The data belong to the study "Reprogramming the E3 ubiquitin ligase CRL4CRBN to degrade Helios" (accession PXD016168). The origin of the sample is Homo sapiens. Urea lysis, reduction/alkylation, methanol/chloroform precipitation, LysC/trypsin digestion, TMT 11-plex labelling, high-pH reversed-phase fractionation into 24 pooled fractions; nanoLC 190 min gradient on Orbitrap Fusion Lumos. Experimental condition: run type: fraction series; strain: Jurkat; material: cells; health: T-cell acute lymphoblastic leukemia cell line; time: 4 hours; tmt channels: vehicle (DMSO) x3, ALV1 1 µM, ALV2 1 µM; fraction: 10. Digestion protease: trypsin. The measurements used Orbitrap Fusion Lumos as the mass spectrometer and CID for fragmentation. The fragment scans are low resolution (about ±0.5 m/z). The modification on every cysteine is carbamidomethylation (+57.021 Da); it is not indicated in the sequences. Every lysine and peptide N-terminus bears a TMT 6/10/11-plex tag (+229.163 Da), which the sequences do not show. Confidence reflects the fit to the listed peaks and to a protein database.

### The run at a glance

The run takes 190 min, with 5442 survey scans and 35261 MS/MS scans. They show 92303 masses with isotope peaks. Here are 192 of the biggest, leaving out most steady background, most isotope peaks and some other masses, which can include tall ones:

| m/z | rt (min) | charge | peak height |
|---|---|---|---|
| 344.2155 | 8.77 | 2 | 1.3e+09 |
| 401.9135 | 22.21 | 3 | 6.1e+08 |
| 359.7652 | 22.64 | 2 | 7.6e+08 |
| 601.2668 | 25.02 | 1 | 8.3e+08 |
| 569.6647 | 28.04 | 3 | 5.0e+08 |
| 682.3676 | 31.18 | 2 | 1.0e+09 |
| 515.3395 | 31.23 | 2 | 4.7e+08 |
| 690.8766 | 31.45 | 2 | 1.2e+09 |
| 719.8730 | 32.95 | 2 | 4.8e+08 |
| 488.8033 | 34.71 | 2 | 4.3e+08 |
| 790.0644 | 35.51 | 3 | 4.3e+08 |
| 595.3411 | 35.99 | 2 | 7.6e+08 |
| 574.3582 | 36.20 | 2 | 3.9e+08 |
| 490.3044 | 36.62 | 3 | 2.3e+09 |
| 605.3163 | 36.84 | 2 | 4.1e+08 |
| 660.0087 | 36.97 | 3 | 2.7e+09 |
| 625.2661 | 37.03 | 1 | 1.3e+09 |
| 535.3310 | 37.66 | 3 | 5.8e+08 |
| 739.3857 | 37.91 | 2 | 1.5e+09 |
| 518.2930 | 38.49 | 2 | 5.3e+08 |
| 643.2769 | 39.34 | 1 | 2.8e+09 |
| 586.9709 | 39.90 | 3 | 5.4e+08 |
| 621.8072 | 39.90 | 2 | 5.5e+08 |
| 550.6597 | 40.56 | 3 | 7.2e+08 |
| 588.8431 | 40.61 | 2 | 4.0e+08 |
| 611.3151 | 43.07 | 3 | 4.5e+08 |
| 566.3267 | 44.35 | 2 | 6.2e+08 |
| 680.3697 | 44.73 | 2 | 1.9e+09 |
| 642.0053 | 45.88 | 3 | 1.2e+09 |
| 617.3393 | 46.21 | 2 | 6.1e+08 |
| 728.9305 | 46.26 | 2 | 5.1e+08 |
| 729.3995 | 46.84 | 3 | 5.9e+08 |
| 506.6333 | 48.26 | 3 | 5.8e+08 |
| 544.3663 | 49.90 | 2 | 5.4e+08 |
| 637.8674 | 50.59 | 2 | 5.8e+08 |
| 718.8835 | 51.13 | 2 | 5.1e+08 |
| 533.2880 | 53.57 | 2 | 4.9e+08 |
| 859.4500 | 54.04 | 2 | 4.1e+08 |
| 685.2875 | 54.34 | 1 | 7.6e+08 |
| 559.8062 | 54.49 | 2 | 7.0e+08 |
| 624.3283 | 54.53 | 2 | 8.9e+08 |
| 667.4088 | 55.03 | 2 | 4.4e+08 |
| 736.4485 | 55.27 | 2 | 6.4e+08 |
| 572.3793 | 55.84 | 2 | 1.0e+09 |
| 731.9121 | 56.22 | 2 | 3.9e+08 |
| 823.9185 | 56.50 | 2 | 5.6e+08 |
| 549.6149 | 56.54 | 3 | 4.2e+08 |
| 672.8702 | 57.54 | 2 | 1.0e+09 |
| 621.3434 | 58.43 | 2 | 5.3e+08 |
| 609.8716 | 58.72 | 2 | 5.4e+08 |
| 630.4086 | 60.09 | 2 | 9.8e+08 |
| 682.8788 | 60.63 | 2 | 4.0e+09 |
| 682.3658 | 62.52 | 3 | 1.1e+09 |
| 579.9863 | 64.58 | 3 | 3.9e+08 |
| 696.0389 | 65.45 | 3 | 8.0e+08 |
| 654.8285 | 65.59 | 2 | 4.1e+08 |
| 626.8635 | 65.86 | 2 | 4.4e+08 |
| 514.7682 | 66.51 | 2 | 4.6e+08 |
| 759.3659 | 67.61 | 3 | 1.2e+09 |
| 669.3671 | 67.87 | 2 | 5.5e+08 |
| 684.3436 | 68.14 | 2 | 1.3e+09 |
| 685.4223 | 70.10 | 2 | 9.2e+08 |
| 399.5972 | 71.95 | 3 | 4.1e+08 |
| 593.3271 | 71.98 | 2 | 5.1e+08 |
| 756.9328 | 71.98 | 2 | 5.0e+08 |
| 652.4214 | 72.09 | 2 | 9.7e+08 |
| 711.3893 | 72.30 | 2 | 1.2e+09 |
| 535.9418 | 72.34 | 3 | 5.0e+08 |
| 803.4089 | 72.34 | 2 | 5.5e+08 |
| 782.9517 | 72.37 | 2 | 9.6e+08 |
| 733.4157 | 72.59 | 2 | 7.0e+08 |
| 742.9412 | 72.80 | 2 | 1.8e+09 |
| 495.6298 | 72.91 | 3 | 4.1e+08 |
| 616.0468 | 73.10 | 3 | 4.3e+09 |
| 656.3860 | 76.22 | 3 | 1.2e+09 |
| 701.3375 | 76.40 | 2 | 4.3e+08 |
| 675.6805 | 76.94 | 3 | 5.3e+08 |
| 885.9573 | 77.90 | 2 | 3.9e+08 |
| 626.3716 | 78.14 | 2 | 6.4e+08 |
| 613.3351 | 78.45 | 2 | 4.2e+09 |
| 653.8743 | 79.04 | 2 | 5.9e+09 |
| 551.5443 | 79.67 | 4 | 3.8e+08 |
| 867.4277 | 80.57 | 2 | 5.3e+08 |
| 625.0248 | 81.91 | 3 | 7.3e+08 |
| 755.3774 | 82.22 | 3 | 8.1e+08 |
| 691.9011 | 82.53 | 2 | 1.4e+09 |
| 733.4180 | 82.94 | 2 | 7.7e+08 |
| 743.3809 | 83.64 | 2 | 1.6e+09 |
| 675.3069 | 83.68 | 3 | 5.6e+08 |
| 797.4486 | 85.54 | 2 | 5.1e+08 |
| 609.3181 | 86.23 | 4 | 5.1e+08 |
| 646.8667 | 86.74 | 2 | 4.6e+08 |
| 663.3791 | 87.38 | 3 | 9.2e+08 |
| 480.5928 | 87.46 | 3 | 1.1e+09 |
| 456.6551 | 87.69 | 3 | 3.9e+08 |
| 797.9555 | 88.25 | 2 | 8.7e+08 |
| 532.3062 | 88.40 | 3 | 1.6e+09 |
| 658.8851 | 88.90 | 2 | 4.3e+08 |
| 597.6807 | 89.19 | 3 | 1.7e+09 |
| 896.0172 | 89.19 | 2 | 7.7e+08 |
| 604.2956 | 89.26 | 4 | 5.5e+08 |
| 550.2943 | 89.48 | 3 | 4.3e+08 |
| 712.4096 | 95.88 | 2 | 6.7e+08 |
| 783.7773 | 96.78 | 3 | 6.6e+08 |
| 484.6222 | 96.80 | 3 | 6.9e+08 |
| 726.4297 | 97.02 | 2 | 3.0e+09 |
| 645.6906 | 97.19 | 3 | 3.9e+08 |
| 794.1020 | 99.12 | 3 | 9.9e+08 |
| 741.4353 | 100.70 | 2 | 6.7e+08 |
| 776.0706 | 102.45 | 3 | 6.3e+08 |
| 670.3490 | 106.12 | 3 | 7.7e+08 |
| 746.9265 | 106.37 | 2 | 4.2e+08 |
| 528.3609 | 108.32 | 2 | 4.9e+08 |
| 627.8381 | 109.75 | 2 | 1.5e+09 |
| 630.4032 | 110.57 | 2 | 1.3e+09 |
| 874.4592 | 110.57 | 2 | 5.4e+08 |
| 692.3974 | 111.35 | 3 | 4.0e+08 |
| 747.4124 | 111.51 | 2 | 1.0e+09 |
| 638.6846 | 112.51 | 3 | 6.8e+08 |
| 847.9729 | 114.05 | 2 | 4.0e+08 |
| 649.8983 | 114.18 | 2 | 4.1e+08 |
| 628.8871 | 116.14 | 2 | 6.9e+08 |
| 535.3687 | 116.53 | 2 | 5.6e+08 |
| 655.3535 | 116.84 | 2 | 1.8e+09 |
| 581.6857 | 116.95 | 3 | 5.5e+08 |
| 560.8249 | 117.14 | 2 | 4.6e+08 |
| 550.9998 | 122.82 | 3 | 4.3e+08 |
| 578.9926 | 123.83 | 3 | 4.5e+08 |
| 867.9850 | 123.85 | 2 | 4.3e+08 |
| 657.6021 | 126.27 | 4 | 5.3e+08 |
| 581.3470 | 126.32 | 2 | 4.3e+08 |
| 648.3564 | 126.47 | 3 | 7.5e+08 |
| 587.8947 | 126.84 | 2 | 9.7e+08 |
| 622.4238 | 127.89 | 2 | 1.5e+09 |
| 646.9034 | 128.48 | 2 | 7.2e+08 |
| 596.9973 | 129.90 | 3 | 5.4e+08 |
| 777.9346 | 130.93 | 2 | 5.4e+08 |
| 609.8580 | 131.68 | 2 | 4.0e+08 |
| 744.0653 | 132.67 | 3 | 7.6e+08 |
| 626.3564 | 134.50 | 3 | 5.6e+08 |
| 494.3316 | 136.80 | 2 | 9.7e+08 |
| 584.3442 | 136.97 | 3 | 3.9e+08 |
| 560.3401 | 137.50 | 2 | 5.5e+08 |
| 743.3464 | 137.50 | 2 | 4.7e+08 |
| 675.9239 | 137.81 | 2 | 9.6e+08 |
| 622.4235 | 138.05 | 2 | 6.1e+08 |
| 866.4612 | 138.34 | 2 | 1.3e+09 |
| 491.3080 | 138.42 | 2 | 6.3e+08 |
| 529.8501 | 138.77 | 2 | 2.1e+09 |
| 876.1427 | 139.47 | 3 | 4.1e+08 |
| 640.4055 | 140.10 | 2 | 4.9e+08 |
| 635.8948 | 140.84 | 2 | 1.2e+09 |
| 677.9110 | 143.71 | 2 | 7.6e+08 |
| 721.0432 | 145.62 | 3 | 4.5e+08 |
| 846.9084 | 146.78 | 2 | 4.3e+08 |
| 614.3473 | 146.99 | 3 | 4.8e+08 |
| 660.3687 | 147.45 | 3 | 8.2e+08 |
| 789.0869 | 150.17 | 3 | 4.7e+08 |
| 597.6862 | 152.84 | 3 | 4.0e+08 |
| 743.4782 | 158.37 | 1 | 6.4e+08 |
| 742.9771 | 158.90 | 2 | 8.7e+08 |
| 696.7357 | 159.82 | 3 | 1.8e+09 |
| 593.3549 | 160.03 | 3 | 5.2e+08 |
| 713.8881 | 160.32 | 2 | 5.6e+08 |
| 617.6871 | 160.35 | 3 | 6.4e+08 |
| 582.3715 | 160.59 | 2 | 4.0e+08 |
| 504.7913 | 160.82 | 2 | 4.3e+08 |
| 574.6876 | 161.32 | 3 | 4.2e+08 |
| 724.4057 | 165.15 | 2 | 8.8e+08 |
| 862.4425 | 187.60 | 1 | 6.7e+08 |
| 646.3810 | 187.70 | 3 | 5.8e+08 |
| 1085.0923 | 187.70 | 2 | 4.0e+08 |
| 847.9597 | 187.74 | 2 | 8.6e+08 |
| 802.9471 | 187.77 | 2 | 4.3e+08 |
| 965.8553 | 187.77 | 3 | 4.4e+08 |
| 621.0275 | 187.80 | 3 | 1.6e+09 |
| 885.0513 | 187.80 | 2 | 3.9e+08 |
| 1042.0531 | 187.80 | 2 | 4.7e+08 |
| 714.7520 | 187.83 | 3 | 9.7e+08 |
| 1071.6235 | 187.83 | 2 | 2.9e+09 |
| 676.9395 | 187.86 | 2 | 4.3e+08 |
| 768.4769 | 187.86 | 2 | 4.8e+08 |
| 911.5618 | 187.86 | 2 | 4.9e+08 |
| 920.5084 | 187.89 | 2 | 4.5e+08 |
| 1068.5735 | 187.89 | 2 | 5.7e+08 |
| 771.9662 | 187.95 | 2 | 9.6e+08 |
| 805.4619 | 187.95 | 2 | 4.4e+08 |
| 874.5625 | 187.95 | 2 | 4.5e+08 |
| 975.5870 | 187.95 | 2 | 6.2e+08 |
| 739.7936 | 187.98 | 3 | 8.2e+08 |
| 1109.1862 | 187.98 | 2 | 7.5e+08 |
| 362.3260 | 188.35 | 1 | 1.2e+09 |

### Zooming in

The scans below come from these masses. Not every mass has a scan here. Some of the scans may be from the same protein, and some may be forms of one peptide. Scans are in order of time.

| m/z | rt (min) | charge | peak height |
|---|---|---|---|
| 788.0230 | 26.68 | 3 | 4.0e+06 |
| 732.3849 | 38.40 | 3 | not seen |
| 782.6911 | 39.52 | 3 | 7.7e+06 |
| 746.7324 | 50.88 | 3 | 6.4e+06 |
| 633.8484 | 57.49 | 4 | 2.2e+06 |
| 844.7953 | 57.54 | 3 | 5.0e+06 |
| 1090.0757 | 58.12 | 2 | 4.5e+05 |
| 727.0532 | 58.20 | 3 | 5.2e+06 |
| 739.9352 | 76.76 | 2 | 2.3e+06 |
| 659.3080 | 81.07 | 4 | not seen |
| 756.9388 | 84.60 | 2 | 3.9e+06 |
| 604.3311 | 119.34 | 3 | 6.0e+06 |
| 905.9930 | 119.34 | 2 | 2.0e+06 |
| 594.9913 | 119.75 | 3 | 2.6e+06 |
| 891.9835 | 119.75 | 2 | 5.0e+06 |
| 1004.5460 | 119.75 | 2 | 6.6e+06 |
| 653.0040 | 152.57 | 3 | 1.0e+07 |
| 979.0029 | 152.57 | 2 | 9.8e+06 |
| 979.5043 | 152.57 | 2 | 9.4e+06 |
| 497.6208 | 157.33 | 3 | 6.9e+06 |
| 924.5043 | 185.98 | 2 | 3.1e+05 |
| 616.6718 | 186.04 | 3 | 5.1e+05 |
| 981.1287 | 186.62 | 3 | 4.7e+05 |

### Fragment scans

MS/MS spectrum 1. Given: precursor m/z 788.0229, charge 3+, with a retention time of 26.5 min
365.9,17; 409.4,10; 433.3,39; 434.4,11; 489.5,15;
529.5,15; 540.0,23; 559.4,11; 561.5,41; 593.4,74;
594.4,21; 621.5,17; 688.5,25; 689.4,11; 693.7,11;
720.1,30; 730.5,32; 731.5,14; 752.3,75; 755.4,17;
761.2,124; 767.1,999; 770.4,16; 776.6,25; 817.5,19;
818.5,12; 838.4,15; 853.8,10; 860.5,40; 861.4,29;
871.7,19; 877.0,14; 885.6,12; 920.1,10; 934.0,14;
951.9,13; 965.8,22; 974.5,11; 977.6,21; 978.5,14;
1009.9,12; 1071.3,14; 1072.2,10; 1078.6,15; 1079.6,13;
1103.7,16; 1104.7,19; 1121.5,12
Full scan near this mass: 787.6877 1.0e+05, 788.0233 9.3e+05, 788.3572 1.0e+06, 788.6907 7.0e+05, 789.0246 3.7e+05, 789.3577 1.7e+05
Sequences that fit:
1) DTLEGDNM[Oxidation]YTCSHCGK | 99%
Source protein: Ubiquitin carboxyl-terminal hydrolase 34 (USP34, Q70CQ2)
Explained peaks: 593.4 [y3], 561.5 [b8(2+)], 860.5 [b6], 433.3 [y2], 730.5 [y4], 688.5 [b4], 965.8 [b14(2+)], 977.6 [y6], 594.4 [y3 iso1], 978.5 [y6 iso1], 731.5 [y4 iso1], 689.4 [b4 iso1], 434.4 [y2 iso1]

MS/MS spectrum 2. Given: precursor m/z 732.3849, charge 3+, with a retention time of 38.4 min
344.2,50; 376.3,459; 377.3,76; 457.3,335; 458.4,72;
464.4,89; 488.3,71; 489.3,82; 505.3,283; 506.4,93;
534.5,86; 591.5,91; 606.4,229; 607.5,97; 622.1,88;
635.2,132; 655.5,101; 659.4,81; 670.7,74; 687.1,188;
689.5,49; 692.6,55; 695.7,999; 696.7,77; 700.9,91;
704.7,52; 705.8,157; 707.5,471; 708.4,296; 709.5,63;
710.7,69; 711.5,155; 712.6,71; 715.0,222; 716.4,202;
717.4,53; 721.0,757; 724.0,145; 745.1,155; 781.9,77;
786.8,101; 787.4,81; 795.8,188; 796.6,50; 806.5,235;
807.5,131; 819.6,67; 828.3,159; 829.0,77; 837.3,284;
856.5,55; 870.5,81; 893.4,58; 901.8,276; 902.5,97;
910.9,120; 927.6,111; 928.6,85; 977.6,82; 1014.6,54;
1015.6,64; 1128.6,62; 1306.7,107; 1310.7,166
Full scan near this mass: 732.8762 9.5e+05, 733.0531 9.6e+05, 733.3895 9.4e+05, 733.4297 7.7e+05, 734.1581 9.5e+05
Sequences that fit:
1) NIPTSNASNNM[Oxidation]VTTEK | 99%
Source protein: Double-stranded RNA-specific adenosine deaminase (ADAR, P55265)
Explained peaks: 695.7 [b11(2+)], 707.5 [y4], 376.3 [y1], 457.3 [b2], 505.3 [y2], 806.5 [y5], 606.4 [y3], 795.8 [b13(2+)], 745.1 [b12(2+)], 635.2 [y9(2+)], 807.5 [y5 iso1], 927.6 [b7], 655.5 [b4], 607.5 [y3 iso1], 506.4 [y2 iso1], 591.5 [y8(2+)], 622.1 [b10(2+)], 534.5 [y7(2+)], 377.3 [y1 iso1], 458.4 [b2 iso1], 488.3 [y2-NH3], 1128.6 [b9], 856.5 [b6], 1014.6 [b8], 344.2 [b1], 689.5 [y4-H2O]

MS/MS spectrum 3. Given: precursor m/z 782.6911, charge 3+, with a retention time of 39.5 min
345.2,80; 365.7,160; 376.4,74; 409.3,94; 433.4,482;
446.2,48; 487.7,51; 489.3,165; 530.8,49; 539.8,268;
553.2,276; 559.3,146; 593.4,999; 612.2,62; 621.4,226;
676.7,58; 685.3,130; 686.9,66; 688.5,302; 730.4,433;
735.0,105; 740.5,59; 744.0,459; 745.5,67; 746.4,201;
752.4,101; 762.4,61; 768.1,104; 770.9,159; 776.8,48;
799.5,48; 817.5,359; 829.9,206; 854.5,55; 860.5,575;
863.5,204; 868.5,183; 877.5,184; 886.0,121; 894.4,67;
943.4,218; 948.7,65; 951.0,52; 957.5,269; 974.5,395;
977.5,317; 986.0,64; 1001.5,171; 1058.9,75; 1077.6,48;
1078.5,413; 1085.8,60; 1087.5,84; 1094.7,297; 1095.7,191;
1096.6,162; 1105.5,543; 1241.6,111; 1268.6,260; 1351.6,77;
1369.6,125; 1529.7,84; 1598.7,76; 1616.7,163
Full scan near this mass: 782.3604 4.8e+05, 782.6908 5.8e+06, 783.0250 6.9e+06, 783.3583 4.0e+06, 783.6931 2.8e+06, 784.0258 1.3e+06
Relative to scan 1, this peptide measures about 16.00 Da lighter. Recurring here: scan 1's b4, b6, y2, y3, y4 and y6. Shifted by that mass, divided by the ion's charge: scan 1's b8(2+) to 553.2.
Sequences that fit:
1) DTLEGDNMYTCSHCGK | 99%
Source protein: Ubiquitin carboxyl-terminal hydrolase 34 (USP34, Q70CQ2)
Explained peaks: 593.4 [y3], 860.5 [b6], 1105.5 [b8], 433.4 [y2], 744.0 [y10(2+)], 730.4 [y4], 1078.5 [y7], 974.5 [b7], 817.5 [y5], 977.5 [y6], 688.5 [b4], 553.2 [b8(2+)], 957.5 [b14(2+) or b7-NH3], 539.8 [y7(2+)], 1268.6 [b9], 621.4 [y8(2+)], 829.9 [y12(2+)], 877.5 [b13(2+)], 868.5 [b13-H2O(2+)], 1001.5 [y15(2+)], 489.3 [y6(2+)], 1616.7 [b12], 365.7 [y4(2+)], 559.3 [b3], 685.3 [b10(2+)], 1369.6 [b10], 1241.6 [y8], 735.0 [y10-H2O(2+)], 409.3 [y5(2+)], 1529.7 [b11], 1087.5 [b8-H2O], 345.2 [b1], 1351.6 [b10-H2O], 1598.7 [b12-H2O], 376.4 [y1], 894.4 [y13(2+)], 745.5 [b5], 686.9 [y9(2+)], 986.0 [b15(2+)], 951.0 [y14(2+)], 487.7 [b7(2+)], 776.8 [p-H2O(3+)], 446.2 [b2], 799.5 [y5-H2O]

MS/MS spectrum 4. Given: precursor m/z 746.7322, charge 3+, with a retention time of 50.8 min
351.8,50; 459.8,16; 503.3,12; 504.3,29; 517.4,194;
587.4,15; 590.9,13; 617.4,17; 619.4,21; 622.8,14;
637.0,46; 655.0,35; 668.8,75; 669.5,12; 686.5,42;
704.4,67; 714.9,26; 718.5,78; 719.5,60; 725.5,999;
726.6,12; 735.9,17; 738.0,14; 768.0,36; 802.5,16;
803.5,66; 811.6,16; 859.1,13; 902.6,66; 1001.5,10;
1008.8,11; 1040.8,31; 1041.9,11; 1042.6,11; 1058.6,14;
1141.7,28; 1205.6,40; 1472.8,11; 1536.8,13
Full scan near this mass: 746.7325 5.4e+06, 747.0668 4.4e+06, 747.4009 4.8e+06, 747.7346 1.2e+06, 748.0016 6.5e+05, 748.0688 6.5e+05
Sequences that fit:
1) KDSEDM[Oxidation]GVVVSLGTGNR | 99%
Source protein: Double-stranded RNA-specific adenosine deaminase (ADAR, P55265)
Explained peaks: 725.5 [y14(2+)], 517.4 [b5(2+)], 718.5 [b9(2+)], 668.8 [b8(2+)], 704.4 [y7], 902.6 [y9], 803.5 [y8], 351.8 [b2(2+)], 686.5 [y7-H2O], 1205.6 [y12], 768.0 [b10(2+)], 504.3 [y5], 619.4 [b7(2+)], 617.4 [y6], 1058.6 [y11], 1536.8 [y15]

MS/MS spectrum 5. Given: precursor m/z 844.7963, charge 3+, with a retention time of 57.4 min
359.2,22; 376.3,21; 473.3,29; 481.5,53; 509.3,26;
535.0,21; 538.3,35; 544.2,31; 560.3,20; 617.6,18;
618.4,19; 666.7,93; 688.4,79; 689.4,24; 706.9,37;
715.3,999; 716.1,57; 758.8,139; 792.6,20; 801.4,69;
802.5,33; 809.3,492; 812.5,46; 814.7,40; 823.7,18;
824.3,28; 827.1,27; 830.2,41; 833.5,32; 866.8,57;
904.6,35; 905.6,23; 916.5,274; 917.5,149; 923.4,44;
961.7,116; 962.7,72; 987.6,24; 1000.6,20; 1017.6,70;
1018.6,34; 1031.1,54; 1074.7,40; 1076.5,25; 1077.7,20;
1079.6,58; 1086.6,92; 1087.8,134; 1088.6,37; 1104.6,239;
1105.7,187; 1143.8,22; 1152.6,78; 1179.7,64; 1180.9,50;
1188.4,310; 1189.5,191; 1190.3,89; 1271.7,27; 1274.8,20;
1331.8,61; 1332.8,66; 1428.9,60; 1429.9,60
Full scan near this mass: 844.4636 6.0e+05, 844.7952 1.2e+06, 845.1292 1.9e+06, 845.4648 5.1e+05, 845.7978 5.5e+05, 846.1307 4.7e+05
Sequences that fit:
1) ENSQLDTSPPCLGGNKK | 99%
Source protein: BolA-like protein 1 (BOLA1, Q9Y3E2)
Explained peaks: 715.3 [y9(2+)], 809.3 [y11(2+)], 916.5 [b6], 1104.6 [b8], 1105.7 [b8 iso1], 917.5 [b6 iso1], 758.8 [y10(2+)], 1087.8 [y16(2+)], 961.7 [y5], 666.7 [y8(2+)], 1086.6 [b8-H2O], 688.4 [b4], 962.7 [y5 iso1], 1017.6 [b7], 801.4 [b5], 1331.8 [y8], 1428.9 [y9], 1429.9 [y9 iso1], 866.8 [y12(2+)], 1074.7 [y6], 904.6 [y4], 1018.6 [b7 iso1], 802.5 [b5 iso1], 473.3 [b2], 689.4 [b4 iso1], 905.6 [y4 iso1], 359.2 [b1], 376.3 [y1], 560.3 [b3]

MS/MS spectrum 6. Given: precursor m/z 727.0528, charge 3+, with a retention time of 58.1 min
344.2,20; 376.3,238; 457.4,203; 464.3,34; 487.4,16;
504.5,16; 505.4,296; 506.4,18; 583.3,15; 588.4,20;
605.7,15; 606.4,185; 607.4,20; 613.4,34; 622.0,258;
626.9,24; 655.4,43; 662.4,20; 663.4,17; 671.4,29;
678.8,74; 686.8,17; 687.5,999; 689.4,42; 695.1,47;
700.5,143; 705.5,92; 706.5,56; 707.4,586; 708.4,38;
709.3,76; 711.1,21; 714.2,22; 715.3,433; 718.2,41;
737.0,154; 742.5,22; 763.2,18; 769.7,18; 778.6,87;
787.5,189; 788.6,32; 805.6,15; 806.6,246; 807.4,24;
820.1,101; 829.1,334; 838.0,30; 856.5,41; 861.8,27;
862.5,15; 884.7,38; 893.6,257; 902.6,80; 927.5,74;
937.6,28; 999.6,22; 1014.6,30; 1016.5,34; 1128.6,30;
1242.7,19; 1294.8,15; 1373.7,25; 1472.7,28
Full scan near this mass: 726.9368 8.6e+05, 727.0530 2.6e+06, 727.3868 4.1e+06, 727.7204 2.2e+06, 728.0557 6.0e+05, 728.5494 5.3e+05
Relative to scan 2, this peptide measures about 16.00 Da lighter. Shared peaks include that scan's b8, b9, b10(2+), y1, y2, y3, y4 and y5. Moved by the same mass, divided by the ion's charge: scan 2's b11(2+) to 687.5, b12(2+) to 737.0, b13(2+) to 787.5, y9(2+) to 626.9.
Sequences that fit:
1) NIPTSNASNNMVTTEK | 99%
Source protein: Double-stranded RNA-specific adenosine deaminase (ADAR, P55265)
Explained peaks: 687.5 [b11(2+)], 707.4 [y4], 829.1 [b14-H2O(2+)], 505.4 [y2], 622.0 [b10(2+)], 893.6 [b15-H2O(2+)], 806.6 [y5], 376.3 [y1], 457.4 [b2], 787.5 [b13(2+)], 606.4 [y3], 737.0 [b12(2+)], 778.6 [b13-H2O(2+)], 902.6 [b15(2+)], 927.5 [b7], 655.4 [b4], 689.4 [y4-H2O], 856.5 [b6], 708.4 [y4 iso1], 838.0 [b14(2+)], 1128.6 [b9], 1014.6 [b8], 1472.7 [b12], 937.6 [y6], 1373.7 [b11], 807.4 [y5 iso1], 626.9 [y9(2+)], 742.5 [b5], 344.2 [b1], 607.4 [y3 iso1], 1242.7 [b10], 506.4 [y2 iso1]

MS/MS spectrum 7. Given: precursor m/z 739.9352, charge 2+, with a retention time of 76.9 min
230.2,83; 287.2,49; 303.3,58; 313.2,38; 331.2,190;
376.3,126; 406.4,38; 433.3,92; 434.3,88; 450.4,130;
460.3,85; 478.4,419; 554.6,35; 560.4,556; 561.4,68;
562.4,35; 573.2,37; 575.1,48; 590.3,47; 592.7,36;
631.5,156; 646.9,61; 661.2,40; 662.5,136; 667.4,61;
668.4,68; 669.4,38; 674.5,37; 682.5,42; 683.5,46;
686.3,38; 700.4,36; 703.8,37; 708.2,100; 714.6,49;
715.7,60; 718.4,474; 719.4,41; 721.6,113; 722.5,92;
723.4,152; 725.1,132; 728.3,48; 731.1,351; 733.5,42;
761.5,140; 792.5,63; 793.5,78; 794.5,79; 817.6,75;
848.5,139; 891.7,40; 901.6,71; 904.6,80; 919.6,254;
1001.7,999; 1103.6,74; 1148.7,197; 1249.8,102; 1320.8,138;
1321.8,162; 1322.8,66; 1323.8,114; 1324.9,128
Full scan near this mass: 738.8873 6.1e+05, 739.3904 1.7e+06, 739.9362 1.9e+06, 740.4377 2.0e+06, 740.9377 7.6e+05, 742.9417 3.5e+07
Sequences that fit:
1) TFPSVSAPSK | 99%
Source protein: Double-stranded RNA-specific adenosine deaminase (ADAR, P55265)
Explained peaks: 1001.7 [y8], 560.4 [y3], 718.4 [y5], 478.4 [b2], 731.1 [p-H2O(2+)], 919.6 [b7], 1148.7 [y9], 331.2 [b1], 631.5 [y4], 761.5 [b5], 848.5 [b6], 662.5 [b4], 450.4 [a2], 376.3 [y1], 460.3 [b2-H2O], 904.6 [y7], 817.6 [y6], 1103.6 [b9], 901.6 [b7-H2O], 561.4 [y3 iso1], 303.3 [a1], 575.1 [y9(2+)], 733.5 [a5], 719.4 [y5 iso1], 700.4 [y5-H2O]

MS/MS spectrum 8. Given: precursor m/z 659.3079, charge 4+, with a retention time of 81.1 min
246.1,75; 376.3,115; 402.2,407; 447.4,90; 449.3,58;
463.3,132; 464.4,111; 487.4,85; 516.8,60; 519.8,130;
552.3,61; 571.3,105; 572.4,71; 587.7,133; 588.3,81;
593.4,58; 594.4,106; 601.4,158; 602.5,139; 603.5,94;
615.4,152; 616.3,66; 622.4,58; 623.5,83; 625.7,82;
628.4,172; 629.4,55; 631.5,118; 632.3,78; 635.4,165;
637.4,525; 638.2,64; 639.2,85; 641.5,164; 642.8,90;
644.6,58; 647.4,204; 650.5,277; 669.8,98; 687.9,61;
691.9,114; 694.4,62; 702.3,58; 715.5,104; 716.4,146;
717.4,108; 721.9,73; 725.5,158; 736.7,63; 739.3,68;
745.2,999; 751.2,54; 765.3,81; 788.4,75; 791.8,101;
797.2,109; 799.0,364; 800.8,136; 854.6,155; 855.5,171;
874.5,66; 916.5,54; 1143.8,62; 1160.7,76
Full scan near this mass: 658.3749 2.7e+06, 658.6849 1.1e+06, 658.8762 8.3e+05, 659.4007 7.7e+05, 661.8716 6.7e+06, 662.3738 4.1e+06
Sequences that fit: none found

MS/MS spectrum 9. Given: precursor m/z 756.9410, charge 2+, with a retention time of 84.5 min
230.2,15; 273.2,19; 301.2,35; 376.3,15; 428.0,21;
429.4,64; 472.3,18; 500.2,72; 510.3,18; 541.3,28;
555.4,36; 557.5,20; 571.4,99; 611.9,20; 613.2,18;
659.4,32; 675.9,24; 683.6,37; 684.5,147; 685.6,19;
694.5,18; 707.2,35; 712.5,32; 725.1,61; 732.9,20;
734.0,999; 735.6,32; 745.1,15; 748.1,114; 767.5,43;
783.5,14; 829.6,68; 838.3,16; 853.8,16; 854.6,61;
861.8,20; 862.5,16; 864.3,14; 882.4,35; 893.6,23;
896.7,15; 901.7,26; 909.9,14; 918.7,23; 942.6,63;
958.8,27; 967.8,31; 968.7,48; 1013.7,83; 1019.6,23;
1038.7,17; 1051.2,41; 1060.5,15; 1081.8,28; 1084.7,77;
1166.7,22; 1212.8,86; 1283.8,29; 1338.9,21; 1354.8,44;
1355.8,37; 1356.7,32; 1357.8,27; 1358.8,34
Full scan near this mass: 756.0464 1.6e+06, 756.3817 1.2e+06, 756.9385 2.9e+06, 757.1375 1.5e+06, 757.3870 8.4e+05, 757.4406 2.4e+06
Sequences that fit: unidentified

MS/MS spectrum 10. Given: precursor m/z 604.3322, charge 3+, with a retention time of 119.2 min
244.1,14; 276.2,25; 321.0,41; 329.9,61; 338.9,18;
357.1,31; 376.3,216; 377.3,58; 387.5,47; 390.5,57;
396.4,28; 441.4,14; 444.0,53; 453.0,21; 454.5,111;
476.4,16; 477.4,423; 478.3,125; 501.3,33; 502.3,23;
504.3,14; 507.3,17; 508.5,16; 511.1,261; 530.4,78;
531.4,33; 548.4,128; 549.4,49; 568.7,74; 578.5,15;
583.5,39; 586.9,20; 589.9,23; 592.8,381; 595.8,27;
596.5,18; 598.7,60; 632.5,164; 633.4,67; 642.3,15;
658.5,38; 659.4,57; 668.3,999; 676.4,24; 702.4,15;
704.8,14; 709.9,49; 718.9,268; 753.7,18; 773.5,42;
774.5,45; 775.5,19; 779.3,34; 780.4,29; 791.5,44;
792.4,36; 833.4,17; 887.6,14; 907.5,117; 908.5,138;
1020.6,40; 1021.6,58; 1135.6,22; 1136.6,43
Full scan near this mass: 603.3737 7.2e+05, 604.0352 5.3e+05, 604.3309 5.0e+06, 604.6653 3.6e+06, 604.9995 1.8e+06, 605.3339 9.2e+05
Sequences that fit:
1) DGVMFQIDQATK | 99%
Source protein: Mammalian ependymin-related protein 1 (EPDR1, Q9UM22)
Explained peaks: 477.4 [y2], 718.9 [b11(2+)], 511.1 [b7(2+)], 376.3 [y1], 632.5 [b9(2+) or b4], 548.4 [y3], 478.3 [y2 iso1], 907.5 [b6], 454.5 [b6(2+)], 530.4 [y3-H2O], 377.3 [y1 iso1], 549.4 [y3 iso1], 774.5 [y5-NH3], 791.5 [y5], 773.5 [y5-H2O], 1020.6 [b7], 658.5 [y4-H2O], 779.3 [b5], 501.3 [b3], 396.4 [y5(2+)], 676.4 [y4], 1135.6 [b8], 453.0 [y6(2+)], 775.5 [y5-NH3 iso1]

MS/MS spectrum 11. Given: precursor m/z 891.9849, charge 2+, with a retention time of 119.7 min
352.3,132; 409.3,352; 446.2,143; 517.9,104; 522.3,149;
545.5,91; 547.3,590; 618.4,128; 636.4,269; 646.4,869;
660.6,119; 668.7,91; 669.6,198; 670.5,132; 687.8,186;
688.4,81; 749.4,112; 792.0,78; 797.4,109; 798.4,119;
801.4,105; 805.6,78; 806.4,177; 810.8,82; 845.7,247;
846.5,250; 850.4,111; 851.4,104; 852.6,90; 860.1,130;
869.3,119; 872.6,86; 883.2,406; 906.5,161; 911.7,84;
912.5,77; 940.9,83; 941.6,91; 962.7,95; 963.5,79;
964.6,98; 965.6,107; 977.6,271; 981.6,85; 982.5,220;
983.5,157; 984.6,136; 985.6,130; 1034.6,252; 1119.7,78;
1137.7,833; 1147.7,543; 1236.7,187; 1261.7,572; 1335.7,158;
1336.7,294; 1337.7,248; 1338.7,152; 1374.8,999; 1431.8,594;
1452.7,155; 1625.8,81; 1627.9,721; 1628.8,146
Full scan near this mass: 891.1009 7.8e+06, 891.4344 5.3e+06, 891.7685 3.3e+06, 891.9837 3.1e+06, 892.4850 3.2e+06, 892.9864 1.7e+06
Sequences that fit:
1) TSEVPYAGINIGPVH | 99%
Source protein: Eukaryotic translation initiation factor 5B (EIF5B, O60841)
Explained peaks: 1374.8 [b11], 646.4 [b4], 1137.7 [y11], 1627.9 [b14], 1431.8 [b12], 547.3 [b3], 1261.7 [b10], 1147.7 [b9], 883.2 [p-H2O(2+)], 409.3 [y4], 977.6 [b7], 636.4 [y6], 1034.6 [b8], 1236.7 [y12], 806.4 [y8], 906.5 [b6], 1452.7 [y14], 522.3 [y5], 1628.8 [b14 iso1], 352.3 [y3], 618.4 [a4 or y6-H2O], 749.4 [y7]

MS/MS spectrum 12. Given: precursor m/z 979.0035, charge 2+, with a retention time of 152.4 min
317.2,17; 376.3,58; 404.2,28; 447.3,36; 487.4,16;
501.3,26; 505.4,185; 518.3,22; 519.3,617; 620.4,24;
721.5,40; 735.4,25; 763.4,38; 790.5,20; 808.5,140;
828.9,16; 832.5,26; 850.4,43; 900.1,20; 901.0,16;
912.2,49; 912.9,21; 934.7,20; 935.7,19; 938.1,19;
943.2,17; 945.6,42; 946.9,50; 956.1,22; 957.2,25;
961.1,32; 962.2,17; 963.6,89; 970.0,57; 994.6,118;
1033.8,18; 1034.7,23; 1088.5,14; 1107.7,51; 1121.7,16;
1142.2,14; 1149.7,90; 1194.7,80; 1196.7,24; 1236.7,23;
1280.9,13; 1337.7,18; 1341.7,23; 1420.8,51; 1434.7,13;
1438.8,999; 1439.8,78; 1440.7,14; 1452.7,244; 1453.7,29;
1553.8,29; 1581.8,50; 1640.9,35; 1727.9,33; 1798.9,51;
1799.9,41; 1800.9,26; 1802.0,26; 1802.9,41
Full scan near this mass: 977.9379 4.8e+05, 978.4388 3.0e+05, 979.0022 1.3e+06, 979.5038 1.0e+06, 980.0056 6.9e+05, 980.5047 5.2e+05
Sequences that fit:
1) SSDPFSLWSTDEK | 99%
Source protein: Ubiquitin carboxyl-terminal hydrolase 34 (USP34, Q70CQ2)
Explained peaks: 1438.8 [y10], 519.3 [b3], 1452.7 [b11], 505.4 [y2], 808.5 [y5], 994.6 [y6], 1149.7 [b8], 963.6 [b7], 1194.7 [y8], 1439.8 [y10 iso1], 970.0 [p-H2O(2+)], 1420.8 [y10-H2O], 1107.7 [y7], 1581.8 [b12], 850.4 [b6], 945.6 [b7-H2O], 721.5 [y4], 763.4 [b5], 1640.9 [y12], 1453.7 [b11 iso1], 404.2 [b2], 501.3 [b3-H2O], 832.5 [b6-H2O], 735.4 [a5], 620.4 [y3], 1236.7 [b9], 1341.7 [y9], 790.5 [y5-H2O], 1337.7 [b10], 487.4 [y2-H2O], 1434.7 [b11-H2O]

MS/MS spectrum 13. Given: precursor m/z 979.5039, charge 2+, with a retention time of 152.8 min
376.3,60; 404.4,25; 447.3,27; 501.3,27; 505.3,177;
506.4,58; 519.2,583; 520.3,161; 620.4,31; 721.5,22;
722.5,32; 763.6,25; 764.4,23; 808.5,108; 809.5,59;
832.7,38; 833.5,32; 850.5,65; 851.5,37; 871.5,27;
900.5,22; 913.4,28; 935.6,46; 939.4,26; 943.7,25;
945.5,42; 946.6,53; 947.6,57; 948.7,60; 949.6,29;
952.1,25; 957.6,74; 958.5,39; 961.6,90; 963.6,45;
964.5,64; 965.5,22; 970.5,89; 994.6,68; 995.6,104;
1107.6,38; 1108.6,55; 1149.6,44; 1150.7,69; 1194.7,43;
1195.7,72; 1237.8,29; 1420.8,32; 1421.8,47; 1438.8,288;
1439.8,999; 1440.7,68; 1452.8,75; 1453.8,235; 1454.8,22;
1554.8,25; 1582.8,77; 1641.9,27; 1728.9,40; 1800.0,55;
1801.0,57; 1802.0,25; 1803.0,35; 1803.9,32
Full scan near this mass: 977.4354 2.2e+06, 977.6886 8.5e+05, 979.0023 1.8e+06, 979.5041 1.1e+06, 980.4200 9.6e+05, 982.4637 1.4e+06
Sequences that fit:
1) SSDPFSLWSTDEK picked at isotope +1 | 99%
Source protein: Ubiquitin carboxyl-terminal hydrolase 34 (USP34, Q70CQ2)
Explained peaks: 519.2 [b3], 1438.8 [y10], 505.3 [y2], 520.3 [b3 iso1], 808.5 [y5], 1452.8 [b11], 994.6 [y6], 850.5 [b6], 809.5 [y5 iso1], 506.4 [y2 iso1], 1421.8 [y10-NH3], 935.6 [a7], 963.6 [b7], 1149.6 [b8], 1194.7 [y8], 945.5 [b7-H2O], 1107.6 [y7], 851.5 [b6 iso1], 1420.8 [y10-H2O], 620.4 [y3], 501.3 [b3-H2O], 763.6 [b5], 404.4 [b2], 721.5 [y4]

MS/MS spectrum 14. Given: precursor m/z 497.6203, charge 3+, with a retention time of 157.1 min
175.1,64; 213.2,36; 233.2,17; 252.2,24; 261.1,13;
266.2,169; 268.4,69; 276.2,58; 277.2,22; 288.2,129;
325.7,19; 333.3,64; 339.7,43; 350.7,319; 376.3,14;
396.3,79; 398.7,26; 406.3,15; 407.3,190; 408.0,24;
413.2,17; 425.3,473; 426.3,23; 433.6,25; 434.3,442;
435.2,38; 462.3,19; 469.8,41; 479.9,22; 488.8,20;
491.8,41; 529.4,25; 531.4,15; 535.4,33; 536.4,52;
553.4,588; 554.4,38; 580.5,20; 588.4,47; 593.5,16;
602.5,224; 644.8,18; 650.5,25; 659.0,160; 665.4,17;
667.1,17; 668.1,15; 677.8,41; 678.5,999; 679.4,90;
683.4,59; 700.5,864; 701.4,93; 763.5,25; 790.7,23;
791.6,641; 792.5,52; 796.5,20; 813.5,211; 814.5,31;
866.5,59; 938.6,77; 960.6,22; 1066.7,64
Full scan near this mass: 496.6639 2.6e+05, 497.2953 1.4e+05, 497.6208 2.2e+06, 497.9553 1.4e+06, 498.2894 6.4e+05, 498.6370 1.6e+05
Sequences that fit:
1) GFPFLFQHIR | 99%
Source protein: Ubiquitin carboxyl-terminal hydrolase 34 (USP34, Q70CQ2)
Explained peaks: 678.5 [b4], 700.5 [y5], 791.6 [b5], 553.4 [y4], 425.3 [y3], 434.3 [b2], 350.7 [y5(2+)], 602.5 [b8(2+)], 813.5 [y6], 407.3 [y6(2+)], 659.0 [b9(2+)], 288.2 [y2], 701.4 [y5 iso1], 679.4 [b4 iso1], 396.3 [b5(2+)], 938.6 [b6], 175.1 [y1], 1066.7 [b7], 683.4 [y5-NH3], 536.4 [y4-NH3], 792.5 [b5 iso1], 469.8 [b6(2+)], 554.4 [y4 iso1], 435.2 [b2 iso1], 213.2 [y3(2+)], 535.4 [y4-H2O], 814.5 [y6 iso1], 529.4 [y8(2+)], 426.3 [y3 iso1], 960.6 [y7], 796.5 [y6-NH3], 531.4 [b3]

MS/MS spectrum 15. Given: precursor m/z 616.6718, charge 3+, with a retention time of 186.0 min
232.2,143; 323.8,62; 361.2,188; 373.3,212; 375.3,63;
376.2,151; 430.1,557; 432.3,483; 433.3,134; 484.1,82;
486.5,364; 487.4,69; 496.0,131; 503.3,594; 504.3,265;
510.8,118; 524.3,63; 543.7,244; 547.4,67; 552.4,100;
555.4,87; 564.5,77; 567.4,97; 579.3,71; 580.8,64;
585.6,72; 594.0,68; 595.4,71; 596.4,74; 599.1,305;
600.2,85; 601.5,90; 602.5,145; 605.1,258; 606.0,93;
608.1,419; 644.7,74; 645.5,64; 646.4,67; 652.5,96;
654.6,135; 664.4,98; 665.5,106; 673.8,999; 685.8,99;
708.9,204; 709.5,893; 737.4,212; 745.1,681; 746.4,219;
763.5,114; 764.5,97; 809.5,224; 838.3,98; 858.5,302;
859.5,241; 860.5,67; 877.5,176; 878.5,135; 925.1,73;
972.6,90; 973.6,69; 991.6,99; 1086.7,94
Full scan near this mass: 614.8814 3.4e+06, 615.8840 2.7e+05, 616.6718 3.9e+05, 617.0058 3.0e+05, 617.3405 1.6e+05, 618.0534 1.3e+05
Sequences that fit:
1) QCQVILNFLAAEGR | 99%
Source protein: Ubiquitin carboxyl-terminal hydrolase 34 (USP34, Q70CQ2)
Explained peaks: 673.8 [b9(2+)], 503.3 [y5], 432.3 [y4], 608.1 [b8-H2O(2+)], 858.5 [b5], 504.3 [y5 iso1], 373.3 [y7-H2O(2+) or b4(2+)], 708.9 [b10(2+)], 361.2 [y3], 877.5 [y8], 232.2 [y2], 433.3 [y4 iso1], 496.0 [y9(2+)], 763.5 [y7], 552.4 [y10(2+)], 664.4 [b9-H2O(2+)], 972.6 [y9-H2O], 973.6 [y9-H2O iso1], 646.4 [b3]

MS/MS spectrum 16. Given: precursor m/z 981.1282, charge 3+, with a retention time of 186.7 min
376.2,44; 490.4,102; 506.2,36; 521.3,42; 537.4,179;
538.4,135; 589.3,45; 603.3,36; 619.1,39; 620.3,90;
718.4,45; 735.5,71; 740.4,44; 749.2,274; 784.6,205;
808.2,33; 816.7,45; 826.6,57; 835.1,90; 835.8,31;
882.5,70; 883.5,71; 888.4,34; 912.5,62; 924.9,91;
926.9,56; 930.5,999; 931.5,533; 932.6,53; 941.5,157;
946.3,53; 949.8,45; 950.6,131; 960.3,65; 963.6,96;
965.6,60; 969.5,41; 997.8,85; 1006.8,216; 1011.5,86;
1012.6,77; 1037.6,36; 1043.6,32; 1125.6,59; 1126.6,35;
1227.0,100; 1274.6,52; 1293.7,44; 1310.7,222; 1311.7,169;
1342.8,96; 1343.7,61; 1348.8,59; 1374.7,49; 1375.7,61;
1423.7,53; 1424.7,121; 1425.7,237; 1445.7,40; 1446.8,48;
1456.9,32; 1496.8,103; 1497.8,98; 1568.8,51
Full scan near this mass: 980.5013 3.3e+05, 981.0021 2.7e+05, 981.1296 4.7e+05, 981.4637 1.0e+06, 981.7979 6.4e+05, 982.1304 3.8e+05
Sequences that fit:
1) AGYVDFENGQWATDDIPDDLN[Deamidated]SIR | 80%
Source protein: Double-stranded RNA-specific adenosine deaminase (ADAR, P55265), if the peptide is right
Explained peaks: 930.5 [y8], 931.5 [y8 iso1], 749.2 [b11(2+)], 1310.7 [b10], 1006.8 [b16(2+)], 784.6 [b12(2+)], 1311.7 [b10 iso1], 1496.8 [b11], 490.4 [y4], 1227.0 [b20(2+)], 1497.8 [b11 iso1], 835.1 [b13(2+)], 620.3 [b4], 1011.5 [b7], 735.5 [b5], 883.5 [b14-H2O(2+)], 882.5 [b6], 912.5 [y8-H2O], 1125.6 [b8], 1374.7 [y12], 718.4 [y6], 1293.7 [b10-NH3], 521.3 [b3], 1445.7 [y13], 603.3 [y5], 1126.6 [b8 iso1], 1043.6 [y9]

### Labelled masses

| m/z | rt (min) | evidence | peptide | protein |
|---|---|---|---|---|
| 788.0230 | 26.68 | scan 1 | DTLEGDNM[Oxidation]YTCSHCGK | USP34 |
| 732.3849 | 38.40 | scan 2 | NIPTSNASNNM[Oxidation]VTTEK | ADAR |
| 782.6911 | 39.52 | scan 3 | DTLEGDNMYTCSHCGK | USP34 |
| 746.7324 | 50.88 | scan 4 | KDSEDM[Oxidation]GVVVSLGTGNR | ADAR |
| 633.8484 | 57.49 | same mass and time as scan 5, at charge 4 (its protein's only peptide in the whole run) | ENSQLDTSPPCLGGNKK | BOLA1 (rests on one peptide) |
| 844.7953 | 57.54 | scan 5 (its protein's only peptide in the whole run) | ENSQLDTSPPCLGGNKK | BOLA1 (rests on one peptide) |
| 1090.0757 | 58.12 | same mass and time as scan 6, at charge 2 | NIPTSNASNNMVTTEK | ADAR |
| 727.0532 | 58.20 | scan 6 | NIPTSNASNNMVTTEK | ADAR |
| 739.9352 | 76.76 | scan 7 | TFPSVSAPSK | ADAR |
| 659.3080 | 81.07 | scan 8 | unassigned | - |
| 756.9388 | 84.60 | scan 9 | unassigned | - |
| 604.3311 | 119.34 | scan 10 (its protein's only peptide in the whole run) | DGVMFQIDQATK | EPDR1 (rests on one peptide) |
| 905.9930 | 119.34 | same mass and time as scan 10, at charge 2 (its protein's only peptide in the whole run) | DGVMFQIDQATK | EPDR1 (rests on one peptide) |
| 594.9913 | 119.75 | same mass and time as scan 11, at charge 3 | TSEVPYAGINIGPVH | EIF5B |
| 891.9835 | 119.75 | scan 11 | TSEVPYAGINIGPVH | EIF5B |
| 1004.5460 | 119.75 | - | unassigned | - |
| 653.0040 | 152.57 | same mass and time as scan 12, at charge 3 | SSDPFSLWSTDEK | USP34 |
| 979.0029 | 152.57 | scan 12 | SSDPFSLWSTDEK | USP34 |
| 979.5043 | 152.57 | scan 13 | SSDPFSLWSTDEK picked at isotope +1 | USP34 |
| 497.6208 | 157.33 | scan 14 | GFPFLFQHIR | USP34 |
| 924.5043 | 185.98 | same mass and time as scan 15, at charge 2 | QCQVILNFLAAEGR | USP34 |
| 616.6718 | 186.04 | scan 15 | QCQVILNFLAAEGR | USP34 |
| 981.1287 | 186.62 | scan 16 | AGYVDFENGQWATDDIPDDLN[Deamidated]SIR (uncertain) | ADAR, if the peptide is right |

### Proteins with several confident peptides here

- Scans 1, 3, 12, 13, 14 and 15: 4 peptides of Ubiquitin carboxyl-terminal hydrolase 34 (USP34, Q70CQ2). These scans cover residues 142-154, 390-403, 2052-2067 and 2549-2558 of its 3546 residues.
- Scans 2, 4, 6 and 7: 3 peptides of Double-stranded RNA-specific adenosine deaminase (ADAR, P55265). These scans cover residues 393-408, 656-665 and 876-892 of its 1226 residues. Scan 16 may belong here too.